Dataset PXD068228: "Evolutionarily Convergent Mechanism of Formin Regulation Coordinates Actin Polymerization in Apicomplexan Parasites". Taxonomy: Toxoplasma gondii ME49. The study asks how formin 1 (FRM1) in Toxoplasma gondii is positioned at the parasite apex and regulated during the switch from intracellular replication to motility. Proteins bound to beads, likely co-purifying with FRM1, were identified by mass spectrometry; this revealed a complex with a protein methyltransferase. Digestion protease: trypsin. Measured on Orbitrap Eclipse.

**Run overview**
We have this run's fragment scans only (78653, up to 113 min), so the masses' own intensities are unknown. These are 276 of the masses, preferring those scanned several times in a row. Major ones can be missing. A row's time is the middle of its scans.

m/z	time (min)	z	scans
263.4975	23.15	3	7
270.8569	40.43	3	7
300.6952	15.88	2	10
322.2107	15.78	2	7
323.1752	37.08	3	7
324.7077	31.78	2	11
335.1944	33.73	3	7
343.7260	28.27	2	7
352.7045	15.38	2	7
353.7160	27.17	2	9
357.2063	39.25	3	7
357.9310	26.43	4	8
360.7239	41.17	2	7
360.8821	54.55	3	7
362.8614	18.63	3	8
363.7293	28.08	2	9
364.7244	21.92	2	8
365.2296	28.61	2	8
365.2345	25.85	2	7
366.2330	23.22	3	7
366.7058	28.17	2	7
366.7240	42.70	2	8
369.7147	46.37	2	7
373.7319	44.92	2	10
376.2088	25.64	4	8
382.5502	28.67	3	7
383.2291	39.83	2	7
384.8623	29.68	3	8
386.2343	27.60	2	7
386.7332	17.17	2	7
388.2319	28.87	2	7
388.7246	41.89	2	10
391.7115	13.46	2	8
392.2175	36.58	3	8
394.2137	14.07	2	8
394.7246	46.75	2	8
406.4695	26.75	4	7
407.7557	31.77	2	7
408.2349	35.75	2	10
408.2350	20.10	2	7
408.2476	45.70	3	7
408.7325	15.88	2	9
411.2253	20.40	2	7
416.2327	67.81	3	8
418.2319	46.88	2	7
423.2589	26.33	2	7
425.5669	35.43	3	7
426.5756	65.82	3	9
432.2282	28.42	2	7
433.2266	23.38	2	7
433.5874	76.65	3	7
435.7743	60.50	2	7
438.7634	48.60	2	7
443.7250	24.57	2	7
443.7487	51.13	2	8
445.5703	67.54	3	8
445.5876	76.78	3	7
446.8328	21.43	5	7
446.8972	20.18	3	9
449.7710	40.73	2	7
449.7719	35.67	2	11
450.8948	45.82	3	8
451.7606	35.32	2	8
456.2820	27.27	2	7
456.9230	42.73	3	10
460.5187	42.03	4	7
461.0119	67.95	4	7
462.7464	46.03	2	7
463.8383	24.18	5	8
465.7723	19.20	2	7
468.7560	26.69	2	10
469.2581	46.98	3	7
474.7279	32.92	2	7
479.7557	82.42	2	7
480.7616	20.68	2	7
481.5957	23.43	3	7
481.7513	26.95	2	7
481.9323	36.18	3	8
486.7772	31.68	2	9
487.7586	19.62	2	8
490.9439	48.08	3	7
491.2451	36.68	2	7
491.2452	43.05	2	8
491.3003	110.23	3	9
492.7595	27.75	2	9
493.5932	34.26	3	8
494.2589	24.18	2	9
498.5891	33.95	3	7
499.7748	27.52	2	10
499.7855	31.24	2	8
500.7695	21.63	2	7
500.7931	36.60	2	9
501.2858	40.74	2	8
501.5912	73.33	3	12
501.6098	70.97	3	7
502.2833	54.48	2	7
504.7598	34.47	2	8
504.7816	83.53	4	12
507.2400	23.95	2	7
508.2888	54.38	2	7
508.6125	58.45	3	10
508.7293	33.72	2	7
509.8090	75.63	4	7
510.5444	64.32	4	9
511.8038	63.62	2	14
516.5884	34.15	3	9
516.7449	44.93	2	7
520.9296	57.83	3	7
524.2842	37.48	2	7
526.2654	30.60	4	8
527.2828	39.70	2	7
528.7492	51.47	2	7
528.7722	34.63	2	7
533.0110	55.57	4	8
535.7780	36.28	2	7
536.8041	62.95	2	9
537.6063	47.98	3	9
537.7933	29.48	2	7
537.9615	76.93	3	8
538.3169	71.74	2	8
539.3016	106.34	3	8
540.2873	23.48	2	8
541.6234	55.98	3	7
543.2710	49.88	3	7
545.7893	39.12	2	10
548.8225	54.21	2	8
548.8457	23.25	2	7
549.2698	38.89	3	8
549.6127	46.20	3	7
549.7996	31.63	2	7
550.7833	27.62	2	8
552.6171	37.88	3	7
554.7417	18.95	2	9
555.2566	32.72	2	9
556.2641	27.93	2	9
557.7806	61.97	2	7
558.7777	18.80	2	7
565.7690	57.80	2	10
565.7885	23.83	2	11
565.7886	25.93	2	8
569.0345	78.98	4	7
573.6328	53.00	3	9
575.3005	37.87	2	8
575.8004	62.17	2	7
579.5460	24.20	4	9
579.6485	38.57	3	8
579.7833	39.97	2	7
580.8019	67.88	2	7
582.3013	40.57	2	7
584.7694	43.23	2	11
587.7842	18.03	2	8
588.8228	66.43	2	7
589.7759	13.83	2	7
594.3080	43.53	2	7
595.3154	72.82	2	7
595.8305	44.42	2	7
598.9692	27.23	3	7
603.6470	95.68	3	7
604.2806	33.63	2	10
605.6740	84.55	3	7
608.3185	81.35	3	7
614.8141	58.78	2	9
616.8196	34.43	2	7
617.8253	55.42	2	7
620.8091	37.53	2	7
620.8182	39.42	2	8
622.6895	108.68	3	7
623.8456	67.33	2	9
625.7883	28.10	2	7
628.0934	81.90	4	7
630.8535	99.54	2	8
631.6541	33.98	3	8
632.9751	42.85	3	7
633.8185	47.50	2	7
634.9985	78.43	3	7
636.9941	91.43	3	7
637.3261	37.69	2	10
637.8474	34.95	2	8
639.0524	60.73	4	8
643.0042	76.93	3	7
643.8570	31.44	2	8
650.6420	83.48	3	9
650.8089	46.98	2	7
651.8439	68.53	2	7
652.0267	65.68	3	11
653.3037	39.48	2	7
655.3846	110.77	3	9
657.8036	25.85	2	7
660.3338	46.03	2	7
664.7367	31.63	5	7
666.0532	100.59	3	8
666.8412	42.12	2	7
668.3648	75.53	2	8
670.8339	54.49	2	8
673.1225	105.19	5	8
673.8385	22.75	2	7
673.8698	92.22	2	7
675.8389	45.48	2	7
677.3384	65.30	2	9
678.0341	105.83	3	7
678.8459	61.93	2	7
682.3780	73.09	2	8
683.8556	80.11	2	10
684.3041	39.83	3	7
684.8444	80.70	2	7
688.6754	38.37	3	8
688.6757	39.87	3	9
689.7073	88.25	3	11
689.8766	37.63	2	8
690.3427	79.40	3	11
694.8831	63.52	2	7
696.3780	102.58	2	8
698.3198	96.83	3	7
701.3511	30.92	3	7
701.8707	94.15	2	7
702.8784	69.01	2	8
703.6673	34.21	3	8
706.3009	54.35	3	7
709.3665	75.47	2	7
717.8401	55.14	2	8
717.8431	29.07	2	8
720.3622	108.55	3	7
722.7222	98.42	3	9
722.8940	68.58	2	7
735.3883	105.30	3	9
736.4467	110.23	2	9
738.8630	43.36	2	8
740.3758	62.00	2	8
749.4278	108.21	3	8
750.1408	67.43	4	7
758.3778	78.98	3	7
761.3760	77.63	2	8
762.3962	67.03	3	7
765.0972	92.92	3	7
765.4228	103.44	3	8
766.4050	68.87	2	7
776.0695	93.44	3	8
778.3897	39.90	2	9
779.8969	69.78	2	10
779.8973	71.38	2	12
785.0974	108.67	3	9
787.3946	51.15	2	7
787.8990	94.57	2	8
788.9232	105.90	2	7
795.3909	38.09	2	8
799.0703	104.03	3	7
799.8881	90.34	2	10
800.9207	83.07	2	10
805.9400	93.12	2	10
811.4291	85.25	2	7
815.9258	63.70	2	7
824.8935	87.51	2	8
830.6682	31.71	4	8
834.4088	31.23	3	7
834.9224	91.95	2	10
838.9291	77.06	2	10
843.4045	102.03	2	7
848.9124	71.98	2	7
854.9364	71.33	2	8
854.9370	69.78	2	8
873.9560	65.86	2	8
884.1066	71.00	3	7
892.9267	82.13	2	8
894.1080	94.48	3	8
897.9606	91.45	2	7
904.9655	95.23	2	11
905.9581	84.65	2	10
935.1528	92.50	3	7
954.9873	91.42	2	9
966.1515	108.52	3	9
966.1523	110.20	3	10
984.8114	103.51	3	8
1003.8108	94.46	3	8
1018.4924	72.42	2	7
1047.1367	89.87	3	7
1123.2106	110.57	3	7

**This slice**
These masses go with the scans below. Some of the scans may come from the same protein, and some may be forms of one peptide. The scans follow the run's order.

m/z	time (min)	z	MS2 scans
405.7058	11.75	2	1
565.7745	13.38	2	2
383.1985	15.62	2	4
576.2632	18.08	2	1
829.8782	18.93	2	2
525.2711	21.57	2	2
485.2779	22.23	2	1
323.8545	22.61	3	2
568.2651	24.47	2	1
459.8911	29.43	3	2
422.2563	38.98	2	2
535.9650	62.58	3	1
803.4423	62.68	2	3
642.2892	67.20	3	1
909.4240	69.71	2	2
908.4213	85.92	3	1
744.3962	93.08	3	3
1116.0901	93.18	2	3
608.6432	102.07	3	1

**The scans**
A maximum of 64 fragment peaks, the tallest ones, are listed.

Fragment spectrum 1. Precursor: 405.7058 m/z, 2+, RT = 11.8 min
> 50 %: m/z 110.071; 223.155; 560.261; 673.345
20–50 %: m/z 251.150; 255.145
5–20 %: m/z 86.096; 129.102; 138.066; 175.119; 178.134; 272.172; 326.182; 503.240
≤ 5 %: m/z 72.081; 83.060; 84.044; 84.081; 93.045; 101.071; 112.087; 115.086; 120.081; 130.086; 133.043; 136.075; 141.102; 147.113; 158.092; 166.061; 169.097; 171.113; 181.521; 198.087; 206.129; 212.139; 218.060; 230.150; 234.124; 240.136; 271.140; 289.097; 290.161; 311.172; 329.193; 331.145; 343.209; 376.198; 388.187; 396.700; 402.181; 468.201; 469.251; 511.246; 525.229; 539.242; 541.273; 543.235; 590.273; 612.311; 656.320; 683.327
Fragment matches: 175.119 (y1 +R), 272.172 (y2 +P), 343.209 (y3 +A), 503.240 (y4 +C[+57.0215]), 560.261 (y5 +G), 673.345 (y6 +L), 251.150 (b2 +HL), 468.201 (b4 +GC[+57.0215]), 539.242 (b5 +A), 158.092 (y1-NH3), 255.145 (y2-NH3), 326.182 (y3-NH3), 543.235 (y5-NH3), 656.320 (y6-NH3), 290.161 (b3-H2O), 223.155 (a2), 511.246 (a5), 396.700 (precursor-H2O++), 141.102 (internal-AP-CO), 169.097 (internal-AP), 171.113 (internal-LG), 218.060 (internal-GC[+57.0215]), 289.097 (internal-GC[+57.0215]A), 331.145 (internal-LGC[+57.0215]), 402.181 (internal-LGC[+57.0215]A), 86.096 (immonium L/I), 110.071 (immonium H), 112.087 (immonium R-NH3), 133.043 (immonium C(cam))
Plausible peptides:
1. HLGC[+57.0215]APR, probability 0.99
From: Uncharacterized protein (TGME49_239400, A0A125YXW8)

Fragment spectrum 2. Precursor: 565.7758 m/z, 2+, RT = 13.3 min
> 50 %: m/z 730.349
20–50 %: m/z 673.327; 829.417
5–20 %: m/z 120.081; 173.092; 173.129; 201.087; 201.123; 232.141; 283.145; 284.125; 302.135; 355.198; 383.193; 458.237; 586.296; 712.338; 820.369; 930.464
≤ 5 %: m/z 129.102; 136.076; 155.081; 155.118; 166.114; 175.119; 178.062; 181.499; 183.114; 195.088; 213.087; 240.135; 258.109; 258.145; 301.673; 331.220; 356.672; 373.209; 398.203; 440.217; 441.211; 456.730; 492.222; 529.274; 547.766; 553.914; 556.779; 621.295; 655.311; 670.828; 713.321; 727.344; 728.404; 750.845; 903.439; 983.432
Fragment matches: 175.119 (y1 +R), 232.141 (y2 +G), 458.237 (y4 +PE), 529.274 (y5 +A), 586.296 (y6 +G), 730.349 (y8 +GS), 829.417 (y9 +V), 930.464 (y10 +T), 201.087 (b2 +AE), 302.135 (b3 +T), 441.211 (y4-NH3), 712.338 (y8-H2O), 713.321 (y8-NH3), 356.672 (y8-H2O++), 456.730 (y10-H2O++), 284.125 (b3-H2O), 383.193 (b4-H2O), 440.217 (b5-H2O), 655.311 (b8-H2O), 173.092 (a2), 173.129 (internal-TV-CO), 183.114 (internal-TV-H2O), 201.123 (internal-TV), 240.135 (internal-TVG-H2O), 258.145 (internal-TVG)
Plausible peptides:
1. AETVGSGAPEGR, probability 0.99
From: Uncharacterized protein (TGME49_239400, A0A125YXW8)

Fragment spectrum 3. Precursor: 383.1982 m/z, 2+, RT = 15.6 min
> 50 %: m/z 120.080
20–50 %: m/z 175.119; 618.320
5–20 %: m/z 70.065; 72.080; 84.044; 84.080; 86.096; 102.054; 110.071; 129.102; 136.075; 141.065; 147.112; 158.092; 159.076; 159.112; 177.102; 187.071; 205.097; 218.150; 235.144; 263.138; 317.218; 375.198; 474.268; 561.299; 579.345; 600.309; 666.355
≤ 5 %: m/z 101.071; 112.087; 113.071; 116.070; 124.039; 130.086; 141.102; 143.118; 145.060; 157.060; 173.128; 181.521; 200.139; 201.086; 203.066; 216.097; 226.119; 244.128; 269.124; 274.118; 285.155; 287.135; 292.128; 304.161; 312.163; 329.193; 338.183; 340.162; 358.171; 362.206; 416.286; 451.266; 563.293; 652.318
Fragment matches: 175.119 (y1 +R), 304.161 (y2 +E), 375.198 (y3 +A), 474.268 (y4 +V), 561.299 (y5 +S), 618.320 (y6 +G), 205.097 (b2 +FG), 292.128 (b3 +S), 158.092 (y1-NH3), 287.135 (y2-NH3), 358.171 (y3-NH3), 600.309 (y6-H2O), 274.118 (b3-H2O), 177.102 (a2), 145.060 (internal-GS), 201.086 (internal-AE), 226.119 (internal-GSV-H2O), 244.128 (internal-GSV), 72.080 (immonium V), 84.044 (immonium E-H2O), 102.054 (immonium E), 112.087 (immonium R-NH3), 120.080 (immonium F)
Plausible peptides:
1. FGSVAER, probability 0.99
From: Uncharacterized protein (TGME49_239400, A0A125YXW8)

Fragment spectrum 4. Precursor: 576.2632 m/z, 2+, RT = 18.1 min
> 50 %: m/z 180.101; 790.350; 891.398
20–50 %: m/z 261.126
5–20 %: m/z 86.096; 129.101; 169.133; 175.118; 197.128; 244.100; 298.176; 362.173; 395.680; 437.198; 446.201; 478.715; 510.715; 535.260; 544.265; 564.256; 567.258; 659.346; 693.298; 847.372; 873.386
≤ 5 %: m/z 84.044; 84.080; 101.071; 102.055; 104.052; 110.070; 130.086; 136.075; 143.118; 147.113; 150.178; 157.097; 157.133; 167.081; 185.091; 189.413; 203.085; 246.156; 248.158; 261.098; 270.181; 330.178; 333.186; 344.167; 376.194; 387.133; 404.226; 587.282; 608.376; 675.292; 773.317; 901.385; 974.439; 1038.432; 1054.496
Fragment matches: 175.118 (y1 +R), 246.156 (y2 +A), 333.186 (y3 +S), 404.226 (y4 +A), 564.256 (y5 +C[+57.0215]), 693.298 (y6 +E), 790.350 (y7 +P), 395.680 (y7++), 891.398 (y8 +T), 446.201 (y8++), 1038.432 (y9 +M[+15.9949]), 261.126 (b2 +LM[+15.9949]), 362.173 (b3 +T), 675.292 (y6-H2O), 773.317 (y7-NH3), 873.386 (y8-H2O), 437.198 (y8-H2O++), 974.439 (y9-CH4SO), 510.715 (y9-H2O++), 197.128 (b2-CH4SO), 298.176 (b3-CH4SO), 344.167 (b3-H2O), 544.265 (precursor-CH4SO++), 567.258 (precursor-H2O++), 387.133 (internal-PEC[+57.0215]), 84.044 (immonium E-H2O), 86.096 (immonium L/I), 102.055 (immonium E), 104.052 (immonium M)
Plausible peptides:
1. LM[+15.9949]TPEC[+57.0215]ASAR, probability 0.99
From: Uncharacterized protein (TGME49_239400, A0A125YXW8)

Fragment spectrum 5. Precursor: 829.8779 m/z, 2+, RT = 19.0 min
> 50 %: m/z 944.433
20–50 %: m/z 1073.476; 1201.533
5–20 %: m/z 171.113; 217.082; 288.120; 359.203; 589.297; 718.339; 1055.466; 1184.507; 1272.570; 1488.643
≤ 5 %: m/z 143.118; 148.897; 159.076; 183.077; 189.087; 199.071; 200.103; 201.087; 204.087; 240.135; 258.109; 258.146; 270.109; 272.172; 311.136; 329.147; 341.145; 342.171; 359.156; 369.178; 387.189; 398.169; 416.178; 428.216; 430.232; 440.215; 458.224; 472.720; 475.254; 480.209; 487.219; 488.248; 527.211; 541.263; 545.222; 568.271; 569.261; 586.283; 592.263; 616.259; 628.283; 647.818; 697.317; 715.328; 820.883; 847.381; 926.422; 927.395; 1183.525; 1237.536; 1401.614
Fragment matches: 272.172 (y2 +PR), 359.203 (y3 +S), 488.248 (y4 +E), 589.297 (y5 +T), 718.339 (y6 +E), 847.381 (y7 +E), 944.433 (y8 +P), 472.720 (y8++), 1073.476 (y9 +E), 1201.533 (y10 +Q), 1272.570 (y11 +A), 1401.614 (y12 +E), 1488.643 (y13 +S), 171.113 (b2 +VA), 258.146 (b3 +S), 387.189 (b4 +E), 458.224 (b5 +A), 586.283 (b6 +Q), 715.328 (b7 +E), 926.422 (y8-H2O), 1055.466 (y9-H2O), 1183.525 (y10-H2O), 1184.507 (y10-NH3), 592.263 (y10-H2O++), 628.283 (y11-NH3++), 240.135 (b3-H2O), 369.178 (b4-H2O), 440.215 (b5-H2O), 568.271 (b6-H2O), 569.261 (b6-NH3), 697.317 (b7-H2O), 143.118 (a2), 430.232 (a5), 820.883 (precursor-H2O++), 159.076 (internal-AS), 183.077 (internal-EA-H2O), 189.087 (internal-SE-CO), 199.071 (internal-SE-H2O), 200.103 (internal-AQ), 201.087 (internal-EA), 217.082 (internal-SE), 258.109 (internal-QE), 270.109 (internal-ASE-H2O), 288.120 (internal-ASE), 311.136 (internal-EAQ-H2O), 329.147 (internal-EAQ), 359.156 (internal-ASEA), 416.178 (internal-SEAQ)
Plausible peptides:
1. VASEAQEPEETESPR, probability 0.99
From: Uncharacterized protein (TGME49_239400, A0A125YXW8)

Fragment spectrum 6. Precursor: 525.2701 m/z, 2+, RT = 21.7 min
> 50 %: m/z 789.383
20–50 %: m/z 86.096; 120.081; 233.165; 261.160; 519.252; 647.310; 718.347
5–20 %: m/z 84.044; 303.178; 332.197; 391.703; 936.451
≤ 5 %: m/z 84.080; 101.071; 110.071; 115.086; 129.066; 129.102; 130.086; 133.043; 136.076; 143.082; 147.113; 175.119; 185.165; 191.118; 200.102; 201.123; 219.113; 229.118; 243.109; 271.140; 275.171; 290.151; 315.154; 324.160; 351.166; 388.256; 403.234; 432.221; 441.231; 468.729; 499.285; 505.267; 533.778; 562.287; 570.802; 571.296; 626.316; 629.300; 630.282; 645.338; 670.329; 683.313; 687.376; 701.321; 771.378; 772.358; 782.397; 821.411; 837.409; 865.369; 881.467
Fragment matches: 175.119 (y1 +R), 303.178 (y3 +GA), 432.221 (y4 +E), 519.252 (y5 +S), 647.310 (y6 +Q), 324.160 (y6++), 718.347 (y7 +A), 789.383 (y8 +A), 936.451 (y9 +F), 468.729 (y9++), 261.160 (b2 +LF), 332.197 (b3 +A), 403.234 (b4 +A), 629.300 (y6-H2O), 630.282 (y6-NH3), 315.154 (y6-H2O++), 701.321 (y7-NH3), 351.166 (y7-NH3++), 771.378 (y8-H2O), 772.358 (y8-NH3), 233.165 (a2), 115.086 (internal-AA-CO), 129.066 (internal-GA), 143.082 (internal-AA), 191.118 (internal-FA-CO), 200.102 (internal-AQ), 219.113 (internal-FA), 271.140 (internal-AAQ), 290.151 (internal-FAA), 84.044 (immonium E-H2O), 86.096 (immonium L/I), 101.071 (immonium Q), 120.081 (immonium F)
Plausible peptides:
1. LFAAQSEGAR, probability 0.90
From: Uncharacterized protein (TGME49_239400, A0A125YXW8)
Probable co-eluting peptide: M[+15.9949]REIVHVQGGQC[+57.0215]GNQIGAK (4+, m/z 525.26): 147.113 (y1), 275.171 (y3), 388.256 (y4), 645.338 (b5), 687.376 (y7), 782.397 (b6), 881.467 (b7)

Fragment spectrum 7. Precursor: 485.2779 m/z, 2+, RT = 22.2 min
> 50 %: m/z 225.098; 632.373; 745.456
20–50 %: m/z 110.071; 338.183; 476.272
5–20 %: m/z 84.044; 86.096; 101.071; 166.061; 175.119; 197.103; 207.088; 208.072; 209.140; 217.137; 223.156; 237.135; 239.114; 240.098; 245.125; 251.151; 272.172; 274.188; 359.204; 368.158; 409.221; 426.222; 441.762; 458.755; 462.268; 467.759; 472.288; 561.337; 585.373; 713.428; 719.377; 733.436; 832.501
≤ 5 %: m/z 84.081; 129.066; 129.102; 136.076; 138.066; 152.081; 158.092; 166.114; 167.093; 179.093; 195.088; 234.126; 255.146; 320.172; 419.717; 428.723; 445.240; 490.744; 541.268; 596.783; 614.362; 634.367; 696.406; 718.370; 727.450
Fragment matches: 175.119 (y1 +R), 462.268 (y4 +SLS), 561.337 (y5 +V), 632.373 (y6 +A), 745.456 (y7 +L), 441.762 (y8++ +H), 225.098 (b2 +SH), 338.183 (b3 +L), 409.221 (b4 +A), 158.092 (y1-NH3), 245.125 (y2-NH3), 445.240 (y4-NH3), 614.362 (y6-H2O), 727.450 (y7-H2O), 207.088 (b2-H2O), 320.172 (b3-H2O), 197.103 (a2), 476.272 (precursor-H2O++), 223.156 (internal-HL-CO), 251.151 (internal-HL), 86.096 (immonium L/I), 110.071 (immonium H)
Plausible peptides:
1. SHLAVSLSR, probability 0.99
From: Uncharacterized protein (TGME49_239400, A0A125YXW8)

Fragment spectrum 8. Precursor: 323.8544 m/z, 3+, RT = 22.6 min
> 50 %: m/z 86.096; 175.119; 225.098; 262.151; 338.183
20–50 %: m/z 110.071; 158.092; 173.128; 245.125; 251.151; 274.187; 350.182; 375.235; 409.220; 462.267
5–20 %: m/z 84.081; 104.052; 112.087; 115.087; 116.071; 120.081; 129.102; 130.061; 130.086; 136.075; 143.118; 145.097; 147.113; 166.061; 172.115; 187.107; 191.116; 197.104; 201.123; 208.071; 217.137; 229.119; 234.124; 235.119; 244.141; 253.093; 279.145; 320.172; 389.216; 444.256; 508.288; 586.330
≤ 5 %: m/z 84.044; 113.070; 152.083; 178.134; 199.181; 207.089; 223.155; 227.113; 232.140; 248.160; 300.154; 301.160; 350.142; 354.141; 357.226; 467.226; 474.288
The same neutral mass as scan 7, at another charge and at about the same time. Shared peaks include scan 7's b2, b3, b4, y1 and y4.
Fragment matches: 175.119 (y1 +R), 262.151 (y2 +S), 375.235 (y3 +L), 462.267 (y4 +S), 225.098 (b2 +SH), 338.183 (b3 +L), 409.220 (b4 +A), 508.288 (b5 +V), 158.092 (y1-NH3), 244.141 (y2-H2O), 245.125 (y2-NH3), 357.226 (y3-H2O), 444.256 (y4-H2O), 207.089 (b2-H2O), 320.172 (b3-H2O), 389.216 (b8-H2O++), 197.104 (a2), 173.128 (internal-SL-CO), 187.107 (internal-VS), 201.123 (internal-SL), 223.155 (internal-HL-CO), 251.151 (internal-HL), 86.096 (immonium L/I), 110.071 (immonium H), 112.087 (immonium R-NH3)
Plausible peptides:
1. SHLAVSLSR, probability 0.99
From: Uncharacterized protein (TGME49_239400, A0A125YXW8)

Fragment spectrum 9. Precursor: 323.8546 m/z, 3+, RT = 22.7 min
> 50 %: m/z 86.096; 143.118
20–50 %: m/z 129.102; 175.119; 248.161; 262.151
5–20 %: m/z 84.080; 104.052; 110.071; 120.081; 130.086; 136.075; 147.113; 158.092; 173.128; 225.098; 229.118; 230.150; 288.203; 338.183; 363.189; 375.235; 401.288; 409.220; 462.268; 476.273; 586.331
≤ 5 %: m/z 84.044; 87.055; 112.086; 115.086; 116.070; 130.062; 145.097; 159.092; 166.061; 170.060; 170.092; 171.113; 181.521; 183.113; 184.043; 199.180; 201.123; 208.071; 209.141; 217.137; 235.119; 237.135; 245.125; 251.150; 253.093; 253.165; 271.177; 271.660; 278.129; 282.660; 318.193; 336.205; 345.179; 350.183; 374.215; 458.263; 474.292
Same precursor as scan 8 and at about the same time. Shared peaks include scan 8's b2, b3, b4, y1, y2, y3 and y4.
Fragment matches: 175.119 (y1 +R), 262.151 (y2 +S), 375.235 (y3 +L), 462.268 (y4 +S), 225.098 (b2 +SH), 338.183 (b3 +L), 409.220 (b4 +A), 158.092 (y1-NH3), 245.125 (y2-NH3), 86.096 (immonium L/I), 110.071 (immonium H), 112.086 (immonium R-NH3)
Plausible peptides:
1. SHLAVSLSR, probability 0.99
From: Uncharacterized protein (TGME49_239400, A0A125YXW8)

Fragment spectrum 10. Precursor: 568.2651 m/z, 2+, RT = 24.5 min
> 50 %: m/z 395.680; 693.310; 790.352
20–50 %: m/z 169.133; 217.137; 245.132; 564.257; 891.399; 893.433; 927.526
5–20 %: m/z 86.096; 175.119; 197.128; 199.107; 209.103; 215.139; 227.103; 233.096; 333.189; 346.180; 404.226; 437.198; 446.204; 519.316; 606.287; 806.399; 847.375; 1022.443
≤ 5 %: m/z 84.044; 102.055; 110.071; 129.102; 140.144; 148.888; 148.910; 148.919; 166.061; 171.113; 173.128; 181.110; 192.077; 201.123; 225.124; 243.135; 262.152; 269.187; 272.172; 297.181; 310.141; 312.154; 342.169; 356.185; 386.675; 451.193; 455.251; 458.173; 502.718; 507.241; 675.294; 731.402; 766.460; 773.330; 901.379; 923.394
Relative to scan 4, this peptide measures about 16.00 Da lighter. Shared peaks include that scan's y1, y3, y4, y5, y7, y7++, y8 and y8++. Moved by the same mass: that scan's b2 to 245.132, b3 to 346.180, y9 to 1022.443.
Fragment matches: 175.119 (y1 +R), 333.189 (y3 +SA), 404.226 (y4 +A), 564.257 (y5 +C[+57.0215]), 790.352 (y7 +PE), 395.680 (y7++), 891.399 (y8 +T), 446.204 (y8++), 1022.443 (y9 +M), 245.132 (b2 +LM), 346.180 (b3 +T), 675.294 (y6-H2O), 773.330 (y7-NH3), 386.675 (y7-H2O++), 437.198 (y8-H2O++), 502.718 (y9-H2O++), 217.137 (a2), 171.113 (internal-TP-CO), 199.107 (internal-TP), 227.103 (internal-PE), 233.096 (internal-MT), 458.173 (internal-PEC[+57.0215]A), 84.044 (immonium E-H2O), 86.096 (immonium L/I), 102.055 (immonium E)
Plausible peptides:
1. LMTPEC[+57.0215]ASAR, probability 0.99
From: Uncharacterized protein (TGME49_239400, A0A125YXW8)

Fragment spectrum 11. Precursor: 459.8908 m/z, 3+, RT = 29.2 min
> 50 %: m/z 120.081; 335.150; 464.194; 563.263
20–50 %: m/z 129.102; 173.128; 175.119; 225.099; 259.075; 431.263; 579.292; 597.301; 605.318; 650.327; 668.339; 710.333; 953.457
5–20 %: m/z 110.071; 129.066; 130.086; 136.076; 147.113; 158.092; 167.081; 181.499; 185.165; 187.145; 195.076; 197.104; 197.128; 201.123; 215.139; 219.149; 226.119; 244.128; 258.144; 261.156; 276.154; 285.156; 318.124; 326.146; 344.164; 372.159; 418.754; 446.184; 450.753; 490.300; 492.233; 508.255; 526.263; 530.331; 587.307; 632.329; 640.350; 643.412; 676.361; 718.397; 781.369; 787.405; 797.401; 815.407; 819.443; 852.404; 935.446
Fragment matches: 175.119 (y1 +R), 335.150 (y2 +C[+57.0215]), 464.194 (y3 +E), 563.263 (y4 +V), 710.333 (y5 +F), 781.369 (y6 +A), 852.404 (y7 +A), 953.457 (y8 +T), 201.123 (b2 +SL), 526.263 (b5 +SHT), 597.301 (b6 +A), 668.339 (b7 +A), 815.407 (b8 +F), 158.092 (y1-NH3), 318.124 (y2-NH3), 446.184 (y3-H2O), 935.446 (y8-H2O), 508.255 (b5-H2O), 579.292 (b6-H2O), 650.327 (b7-H2O), 797.401 (b8-H2O), 173.128 (a2), 197.104 (internal-SH-CO), 225.099 (internal-SH), 226.119 (internal-TAA-H2O), 244.128 (internal-TAA), 326.146 (internal-SHT), 110.071 (immonium H), 120.081 (immonium F)
Plausible peptides:
1. SLSHTAAFVEC[+57.0215]R, probability 0.99
From: Uncharacterized protein (TGME49_239400, A0A125YXW8)

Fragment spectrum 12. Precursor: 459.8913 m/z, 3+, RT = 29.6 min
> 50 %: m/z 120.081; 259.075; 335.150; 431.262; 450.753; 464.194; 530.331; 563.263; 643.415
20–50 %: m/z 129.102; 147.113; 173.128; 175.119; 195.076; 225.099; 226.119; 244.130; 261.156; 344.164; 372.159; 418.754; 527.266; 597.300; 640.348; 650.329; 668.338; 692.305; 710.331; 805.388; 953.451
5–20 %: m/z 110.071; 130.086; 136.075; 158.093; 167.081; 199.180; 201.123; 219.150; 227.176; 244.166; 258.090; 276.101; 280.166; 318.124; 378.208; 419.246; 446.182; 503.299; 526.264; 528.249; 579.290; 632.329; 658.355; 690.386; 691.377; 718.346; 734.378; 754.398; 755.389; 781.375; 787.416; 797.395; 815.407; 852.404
Same precursor as scan 11 and at about the same time. Shared peaks include scan 11's y1, y2, y3, y4, y5, y6, y7 and y8.
Fragment matches: 175.119 (y1 +R), 335.150 (y2 +C[+57.0215]), 464.194 (y3 +E), 563.263 (y4 +V), 710.331 (y5 +F), 781.375 (y6 +A), 852.404 (y7 +A), 953.451 (y8 +T), 201.123 (b2 +SL), 526.264 (b5 +SHT), 597.300 (b6 +A), 668.338 (b7 +A), 815.407 (b8 +F), 158.093 (y1-NH3), 318.124 (y2-NH3), 446.182 (y3-H2O), 579.290 (b6-H2O), 650.329 (b7-H2O), 797.395 (b8-H2O), 173.128 (a2), 787.416 (a8), 225.099 (internal-SH), 226.119 (internal-TAA-H2O), 244.130 (internal-TAA), 110.071 (immonium H), 120.081 (immonium F)
Plausible peptides:
1. SLSHTAAFVEC[+57.0215]R, probability 0.99
From: Uncharacterized protein (TGME49_239400, A0A125YXW8)

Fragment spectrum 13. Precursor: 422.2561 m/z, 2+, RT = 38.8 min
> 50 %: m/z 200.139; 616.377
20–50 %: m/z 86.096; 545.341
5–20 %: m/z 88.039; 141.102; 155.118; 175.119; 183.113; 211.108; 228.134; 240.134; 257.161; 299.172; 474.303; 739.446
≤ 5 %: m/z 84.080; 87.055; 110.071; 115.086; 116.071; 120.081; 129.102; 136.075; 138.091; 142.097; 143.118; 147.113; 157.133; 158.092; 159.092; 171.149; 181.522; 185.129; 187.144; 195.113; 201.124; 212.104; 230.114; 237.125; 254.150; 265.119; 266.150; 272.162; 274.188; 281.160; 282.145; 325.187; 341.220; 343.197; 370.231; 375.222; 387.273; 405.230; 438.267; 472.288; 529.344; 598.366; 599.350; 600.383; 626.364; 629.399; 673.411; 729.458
Fragment matches: 175.119 (y1 +R), 274.188 (y2 +V), 387.273 (y3 +L), 474.303 (y4 +S), 545.341 (y5 +A), 616.377 (y6 +A), 729.458 (y7 +L), 228.134 (b2 +NL), 299.172 (b3 +A), 158.092 (y1-NH3), 257.161 (y2-NH3), 598.366 (y6-H2O), 599.350 (y6-NH3), 211.108 (b2-NH3), 281.160 (b3-H2O), 282.145 (b3-NH3), 87.055 (a1), 200.139 (a2), 157.133 (internal-LA-CO), 183.113 (internal-SL-H2O), 185.129 (internal-LA), 201.124 (internal-SL), 212.104 (internal-AAS-H2O), 230.114 (internal-AAS), 254.150 (internal-ASL-H2O), 272.162 (internal-ASL), 343.197 (internal-LAAS), 86.096 (immonium L/I)
Plausible peptides:
1. NLAASLVR, probability 0.99
From: Uncharacterized protein (TGME49_239400, A0A125YXW8)

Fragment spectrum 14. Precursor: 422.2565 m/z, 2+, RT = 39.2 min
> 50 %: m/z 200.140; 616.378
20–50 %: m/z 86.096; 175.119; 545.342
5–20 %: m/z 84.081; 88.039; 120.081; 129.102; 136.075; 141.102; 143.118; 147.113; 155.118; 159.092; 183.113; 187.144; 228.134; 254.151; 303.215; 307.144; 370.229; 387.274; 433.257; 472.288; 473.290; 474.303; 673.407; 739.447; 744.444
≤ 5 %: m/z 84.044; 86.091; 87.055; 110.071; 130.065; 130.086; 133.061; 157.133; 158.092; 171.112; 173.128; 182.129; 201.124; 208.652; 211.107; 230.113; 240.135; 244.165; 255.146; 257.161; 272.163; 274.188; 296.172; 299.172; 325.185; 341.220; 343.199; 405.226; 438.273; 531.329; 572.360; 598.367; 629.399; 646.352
The same precursor as scan 13 and at about the same time. Recurring here: scan 13's b2, b3, y1, y2, y3, y4, y5 and y6.
Fragment matches: 175.119 (y1 +R), 274.188 (y2 +V), 387.274 (y3 +L), 474.303 (y4 +S), 545.342 (y5 +A), 616.378 (y6 +A), 228.134 (b2 +NL), 299.172 (b3 +A), 158.092 (y1-NH3), 257.161 (y2-NH3), 598.367 (y6-H2O), 211.107 (b2-NH3), 87.055 (a1), 200.140 (a2), 173.128 (internal-SL-CO), 183.113 (internal-SL-H2O), 201.124 (internal-SL), 230.113 (internal-AAS), 254.151 (internal-ASL-H2O), 272.163 (internal-ASL), 343.199 (internal-LAAS), 86.096 (immonium L/I)
Plausible peptides:
1. NLAASLVR, probability 0.99
From: Uncharacterized protein (TGME49_239400, A0A125YXW8)

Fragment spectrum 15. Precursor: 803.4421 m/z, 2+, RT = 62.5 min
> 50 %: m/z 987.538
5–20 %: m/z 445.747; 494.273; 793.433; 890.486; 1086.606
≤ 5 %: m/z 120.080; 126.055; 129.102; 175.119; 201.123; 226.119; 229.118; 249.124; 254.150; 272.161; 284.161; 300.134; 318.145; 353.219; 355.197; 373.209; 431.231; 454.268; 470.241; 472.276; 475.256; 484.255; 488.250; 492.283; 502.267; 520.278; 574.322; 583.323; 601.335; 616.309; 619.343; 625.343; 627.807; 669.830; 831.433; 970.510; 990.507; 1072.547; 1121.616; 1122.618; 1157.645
Fragment matches: 175.119 (y1 +R), 625.343 (y6), 793.433 (y8 +PA), 890.486 (y9 +P), 445.747 (y9++), 987.538 (y10 +P), 494.273 (y10++), 1086.606 (y11 +V), 1157.645 (y12 +A), 249.124 (b2 +FT), 520.278 (b5 +SLA), 619.343 (b6 +V), 970.510 (y10-NH3), 318.145 (b3-H2O), 431.231 (b4-H2O), 502.267 (b5-H2O), 601.335 (b6-H2O), 492.283 (a5), 201.123 (internal-SL), 226.119 (internal-PQ), 254.150 (internal-SLA-H2O), 272.161 (internal-SLA), 373.209 (internal-TSLA), 120.080 (immonium F)
Plausible peptides:
1. FTSLAVPPPAPQPGAR, probability 0.99
From: Uncharacterized protein (TGME49_239400, A0A125YXW8)

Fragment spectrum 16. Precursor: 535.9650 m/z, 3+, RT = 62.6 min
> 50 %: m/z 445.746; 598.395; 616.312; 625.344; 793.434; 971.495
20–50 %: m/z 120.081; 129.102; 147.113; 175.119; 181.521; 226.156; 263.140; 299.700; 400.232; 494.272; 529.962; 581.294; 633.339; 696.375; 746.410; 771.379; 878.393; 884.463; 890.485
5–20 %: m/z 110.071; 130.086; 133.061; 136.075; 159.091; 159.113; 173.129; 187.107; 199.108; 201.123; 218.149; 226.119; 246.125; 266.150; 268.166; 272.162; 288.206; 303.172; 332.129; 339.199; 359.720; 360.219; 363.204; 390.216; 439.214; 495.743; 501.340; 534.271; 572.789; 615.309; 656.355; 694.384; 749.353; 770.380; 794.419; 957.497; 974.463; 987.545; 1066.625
Same neutral mass as scan 15, in a different charge state and at about the same time. The peaks in common include that scan's y1, y6, y8, y9, y9++, y10 and y10++.
Fragment matches: 175.119 (y1 +R), 303.172 (y3 +GA), 400.232 (y4 +P), 625.344 (y6 +PQ), 696.375 (y7 +A), 793.434 (y8 +P), 890.485 (y9 +P), 445.746 (y9++), 987.545 (y10 +P), 494.272 (y10++), 529.962 (precursor-H2O+++), 226.119 (internal-PGA), 266.150 (internal-PPA), 272.162 (internal-SLA), 363.204 (internal-PPPA), 120.081 (immonium F)
Plausible peptides:
1. FTSLAVPPPAPQPGAR, probability 0.99
From: Uncharacterized protein (TGME49_239400, A0A125YXW8)
Probable co-eluting peptide: GPLHEVLQDPEGWK (3+, m/z 535.61): 147.113 (y1), 268.166 (b3), 390.216 (y3), 534.271 (b5), 616.312 (y5), 633.339 (b6)

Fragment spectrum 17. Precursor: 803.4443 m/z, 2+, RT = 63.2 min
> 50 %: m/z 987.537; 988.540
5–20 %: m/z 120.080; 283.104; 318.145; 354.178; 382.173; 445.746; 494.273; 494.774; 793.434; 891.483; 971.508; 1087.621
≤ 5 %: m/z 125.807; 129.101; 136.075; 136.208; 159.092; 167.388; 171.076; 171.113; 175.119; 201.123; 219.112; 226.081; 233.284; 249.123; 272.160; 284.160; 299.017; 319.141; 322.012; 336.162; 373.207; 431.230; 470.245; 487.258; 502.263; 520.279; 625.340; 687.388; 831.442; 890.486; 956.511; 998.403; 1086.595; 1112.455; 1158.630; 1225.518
Same neutral mass as scan 16, in a different charge state. Recurring here: that scan's y1, y6, y8, y9, y9++, y10 and y10++.
Fragment matches: 175.119 (y1 +R), 625.340 (y6), 793.434 (y8 +PA), 890.486 (y9 +P), 445.746 (y9++), 987.537 (y10 +P), 494.273 (y10++), 1086.595 (y11 +V), 249.123 (b2 +FT), 520.279 (b5 +SLA), 318.145 (b3-H2O), 431.230 (b4-H2O), 502.263 (b5-H2O), 272.160 (internal-SLA), 354.178 (internal-QPGA), 373.207 (internal-TSLA), 120.080 (immonium F), 891.483 (y9 isotope)
Plausible peptides:
1. FTSLAVPPPAPQPGAR, probability 0.99
From: Uncharacterized protein (TGME49_239400, A0A125YXW8)

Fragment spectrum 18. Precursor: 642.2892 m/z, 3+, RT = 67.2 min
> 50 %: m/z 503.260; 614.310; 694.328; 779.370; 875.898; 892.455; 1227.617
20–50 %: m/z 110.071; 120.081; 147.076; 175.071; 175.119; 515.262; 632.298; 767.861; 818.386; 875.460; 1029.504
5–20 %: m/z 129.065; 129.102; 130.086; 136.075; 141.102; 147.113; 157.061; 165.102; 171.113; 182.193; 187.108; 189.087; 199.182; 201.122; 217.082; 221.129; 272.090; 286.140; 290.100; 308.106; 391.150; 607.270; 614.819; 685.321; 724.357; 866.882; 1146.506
Fragment matches: 175.119 (y1 +R), 503.260 (y5), 632.298 (y6 +E), 779.370 (y7 +F), 892.455 (y8 +L), 1029.504 (y9 +H), 515.262 (y9++), 1227.617 (y11 +PT), 614.310 (y11++), 694.328 (y12++ +C[+57.0215]), 767.861 (y13++ +F), 818.386 (y14++ +T), 875.898 (y15++ +D), 175.071 (b2 +SS), 290.100 (b3 +D), 391.150 (b4 +T), 1146.506 (b10), 685.321 (y12-H2O++), 157.061 (b2-H2O), 272.090 (b3-H2O), 147.076 (a2), 189.087 (internal-DT-CO), 217.082 (internal-DT), 308.106 (internal-FC[+57.0215]), 110.071 (immonium H), 120.081 (immonium F)
Plausible peptides:
1. SSDTFC[+57.0215]PTHLFEPSSGR, probability 0.99
From: Uncharacterized protein (TGME49_239400, A0A125YXW8)

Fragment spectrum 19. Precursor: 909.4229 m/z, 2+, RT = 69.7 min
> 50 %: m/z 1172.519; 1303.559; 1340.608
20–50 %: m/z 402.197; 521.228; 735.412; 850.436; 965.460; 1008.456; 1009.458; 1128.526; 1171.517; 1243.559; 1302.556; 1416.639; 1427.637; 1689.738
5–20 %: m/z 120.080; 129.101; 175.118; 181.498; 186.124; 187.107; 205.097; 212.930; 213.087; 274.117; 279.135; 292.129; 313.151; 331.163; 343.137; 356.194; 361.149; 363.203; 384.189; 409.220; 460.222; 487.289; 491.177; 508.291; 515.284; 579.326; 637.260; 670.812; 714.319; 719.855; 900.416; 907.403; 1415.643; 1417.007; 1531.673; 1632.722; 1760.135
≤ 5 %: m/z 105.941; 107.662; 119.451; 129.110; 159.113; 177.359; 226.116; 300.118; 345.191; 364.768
Fragment matches: 175.118 (y1 +R), 409.220 (y3 +YA), 508.291 (y4 +V), 579.326 (y5 +A), 735.412 (y7 +GV), 850.436 (y8 +D), 965.460 (y9 +D), 1128.526 (y10 +Y), 1243.559 (y11 +D), 1340.608 (y12 +P), 670.812 (y12++), 1427.637 (y13 +S), 714.319 (y13++), 205.097 (b2 +FG), 292.129 (b3 +S), 274.117 (b3-H2O), 460.222 (b5-H2O), 900.416 (precursor-H2O++), 159.113 (internal-SV-CO), 187.107 (internal-SV), 213.087 (internal-PD), 300.118 (internal-SPD), 331.163 (internal-GSVS), 491.177 (internal-PDYD), 120.080 (immonium F)
Plausible peptides:
1. FGSVSPDYDDGVAVYAR, probability 0.99
From: Uncharacterized protein (TGME49_239400, A0A125YXW8)

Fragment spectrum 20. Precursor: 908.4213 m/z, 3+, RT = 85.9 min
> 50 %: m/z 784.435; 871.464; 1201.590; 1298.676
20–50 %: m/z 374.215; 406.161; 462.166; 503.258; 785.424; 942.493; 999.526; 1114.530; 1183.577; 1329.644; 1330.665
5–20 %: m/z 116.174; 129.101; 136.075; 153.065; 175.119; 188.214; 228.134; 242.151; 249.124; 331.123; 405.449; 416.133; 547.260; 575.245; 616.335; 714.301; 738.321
Fragment matches: 175.119 (y1 +R), 374.215 (y4 +GAA), 503.258 (y5 +E), 616.335 (y6 +L), 784.435 (y8 +PA), 871.464 (y9 +S), 942.493 (y10 +A), 999.526 (y11 +G), 1114.530 (y12 +D), 1201.590 (y13 +S), 1329.644 (y14 +Q), 462.166 (b4), 575.245 (b5 +I), 738.321 (b6 +Y), 1183.577 (y13-H2O), 228.134 (internal-VQ), 331.123 (internal-QSD), 136.075 (immonium Y)
Plausible peptides:
1. ATC[+57.0215]EIYALEDEVQSDGASPALEGAAR, probability 0.99
From: Uncharacterized protein (TGME49_239400, A0A125YXW8)

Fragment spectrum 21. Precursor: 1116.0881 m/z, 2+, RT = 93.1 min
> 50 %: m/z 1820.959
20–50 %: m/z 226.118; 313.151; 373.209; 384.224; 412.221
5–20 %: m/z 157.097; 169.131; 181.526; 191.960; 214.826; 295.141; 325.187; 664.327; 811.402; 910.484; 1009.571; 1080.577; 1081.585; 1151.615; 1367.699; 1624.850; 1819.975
Fragment matches: 373.209 (y3 +PEK), 664.327 (y5 +YQ), 811.402 (y6 +F), 910.484 (y7 +V), 1819.975 (y18), 313.151 (b3 +SPQ), 412.221 (b4 +V), 1080.577 (b12), 1151.615 (b13 +A), 295.141 (b3-H2O), 157.097 (a2), 384.224 (a4), 226.118 (internal-PQ), 325.187 (internal-PQV), 1081.585 (b12 isotope)
Plausible peptides:
1. SPQVPVSGLGSAAGLVFYQPEK, probability 0.90
From: Uncharacterized protein (TGME49_239400, A0A125YXW8)

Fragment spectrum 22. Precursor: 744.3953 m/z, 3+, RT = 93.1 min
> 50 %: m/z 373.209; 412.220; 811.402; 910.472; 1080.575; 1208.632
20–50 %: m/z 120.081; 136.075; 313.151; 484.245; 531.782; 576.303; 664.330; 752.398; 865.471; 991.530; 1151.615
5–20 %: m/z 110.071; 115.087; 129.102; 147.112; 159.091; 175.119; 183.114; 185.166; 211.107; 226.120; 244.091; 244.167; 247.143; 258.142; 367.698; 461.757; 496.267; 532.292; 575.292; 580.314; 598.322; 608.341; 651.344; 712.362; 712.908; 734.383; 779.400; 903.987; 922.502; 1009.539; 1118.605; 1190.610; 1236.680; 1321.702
Same neutral mass as scan 21, at another charge and at about the same time. Recurring here: that scan's b3, b4, b12, b13, y3, y5, y6 and y7.
Fragment matches: 147.112 (y1 +K), 373.209 (y3 +PE), 664.330 (y5 +YQ), 811.402 (y6 +F), 910.472 (y7 +V), 576.303 (y10++ +AGL), 313.151 (b3 +SPQ), 412.220 (b4 +V), 608.341 (b6 +PV), 752.398 (b8 +SG), 865.471 (b9 +L), 922.502 (b10 +G), 1009.539 (b11 +S), 1080.575 (b12 +A), 1151.615 (b13 +A), 1208.632 (b14 +G), 1321.702 (b15 +L), 129.102 (y1-H2O), 258.142 (y2-H2O), 484.245 (y4-NH3), 531.782 (y9-H2O++), 734.383 (b8-H2O), 991.530 (b11-H2O), 1190.610 (b14-H2O), 226.120 (internal-PQ), 247.143 (internal-VF), 120.081 (immonium F), 136.075 (immonium Y)
Plausible peptides:
1. SPQVPVSGLGSAAGLVFYQPEK, probability 0.95
From: Uncharacterized protein (TGME49_239400, A0A125YXW8)

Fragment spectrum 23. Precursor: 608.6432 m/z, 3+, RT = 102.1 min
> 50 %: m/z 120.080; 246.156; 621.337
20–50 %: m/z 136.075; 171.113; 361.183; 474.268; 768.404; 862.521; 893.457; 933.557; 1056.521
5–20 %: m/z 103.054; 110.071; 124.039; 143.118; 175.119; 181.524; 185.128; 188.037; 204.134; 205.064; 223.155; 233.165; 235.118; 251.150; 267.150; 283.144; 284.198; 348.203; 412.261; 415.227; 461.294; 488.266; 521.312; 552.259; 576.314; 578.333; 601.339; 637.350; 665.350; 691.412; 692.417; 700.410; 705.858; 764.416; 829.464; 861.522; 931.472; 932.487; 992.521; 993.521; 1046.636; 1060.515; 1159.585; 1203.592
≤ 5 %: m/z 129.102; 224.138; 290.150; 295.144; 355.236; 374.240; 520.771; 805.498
Fragment matches: 175.119 (y1 +R), 246.156 (y2 +A), 361.183 (y3 +D), 474.268 (y4 +L), 621.337 (y5 +F), 768.404 (y6 +F), 931.472 (y7 +Y), 1060.515 (y8 +E), 1159.585 (y9 +V), 205.064 (b2 +GM[+15.9949]), 552.259 (b5 +LPH), 665.350 (b6 +I), 764.416 (b7 +V), 893.457 (b8 +E), 1056.521 (b9 +Y), 1203.592 (b10 +F), 488.266 (b5-CH4SO), 829.464 (b8-CH4SO), 992.521 (b9-CH4SO), 290.150 (a3), 637.350 (a6), 223.155 (internal-HI-CO), 235.118 (internal-PH), 251.150 (internal-HI), 267.150 (internal-FF-CO), 295.144 (internal-FF), 348.203 (internal-LPH), 576.314 (internal-PHIVE), 110.071 (immonium H), 120.080 (immonium F), 136.075 (immonium Y)
Plausible peptides:
1. GM[+15.9949]LPHIVEYFFLDAR, probability 0.99
From: Uncharacterized protein (TGME49_239400, A0A125YXW8)

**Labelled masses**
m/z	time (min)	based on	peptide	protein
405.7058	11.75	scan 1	HLGC[+57.0215]APR	Uncharacterized protein (A0A125YXW8)
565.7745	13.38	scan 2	AETVGSGAPEGR	Uncharacterized protein (A0A125YXW8)
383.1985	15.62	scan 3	FGSVAER	Uncharacterized protein (A0A125YXW8)
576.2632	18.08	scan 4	LM[+15.9949]TPEC[+57.0215]ASAR	Uncharacterized protein (A0A125YXW8)
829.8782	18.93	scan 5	VASEAQEPEETESPR	Uncharacterized protein (A0A125YXW8)
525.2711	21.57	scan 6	LFAAQSEGAR	Uncharacterized protein (A0A125YXW8)
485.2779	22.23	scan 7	SHLAVSLSR	Uncharacterized protein (A0A125YXW8)
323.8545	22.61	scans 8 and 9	SHLAVSLSR	Uncharacterized protein (A0A125YXW8)
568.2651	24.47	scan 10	LMTPEC[+57.0215]ASAR	Uncharacterized protein (A0A125YXW8)
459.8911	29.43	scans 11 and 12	SLSHTAAFVEC[+57.0215]R	Uncharacterized protein (A0A125YXW8)
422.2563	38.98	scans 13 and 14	NLAASLVR	Uncharacterized protein (A0A125YXW8)
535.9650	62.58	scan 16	FTSLAVPPPAPQPGAR	Uncharacterized protein (A0A125YXW8)
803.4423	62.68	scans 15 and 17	FTSLAVPPPAPQPGAR	Uncharacterized protein (A0A125YXW8)
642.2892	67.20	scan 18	SSDTFC[+57.0215]PTHLFEPSSGR	Uncharacterized protein (A0A125YXW8)
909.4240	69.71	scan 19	FGSVSPDYDDGVAVYAR	Uncharacterized protein (A0A125YXW8)
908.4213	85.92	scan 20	ATC[+57.0215]EIYALEDEVQSDGASPALEGAAR	Uncharacterized protein (A0A125YXW8)
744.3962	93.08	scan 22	SPQVPVSGLGSAAGLVFYQPEK	Uncharacterized protein (A0A125YXW8)
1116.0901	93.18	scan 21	SPQVPVSGLGSAAGLVFYQPEK	Uncharacterized protein (A0A125YXW8)
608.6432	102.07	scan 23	GM[+15.9949]LPHIVEYFFLDAR	Uncharacterized protein (A0A125YXW8)

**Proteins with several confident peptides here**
- Scans 1, 2, 3, 4, 5, 6, 7, 8, 9, 10, 11, 12, 13, 14, 15, 16, 17, 18, 19, 20, 21, 22 and 23: 15 peptides of Uncharacterized protein (TGME49_239400, A0A125YXW8). These scans cover residues 581-592, 595-616, 642-666, 750-766, 779-803, 892-903, 905-930, 987-993, 1060-1069, 1071-1078, 1099-1113 and 1153-1176 of its 1265 residues.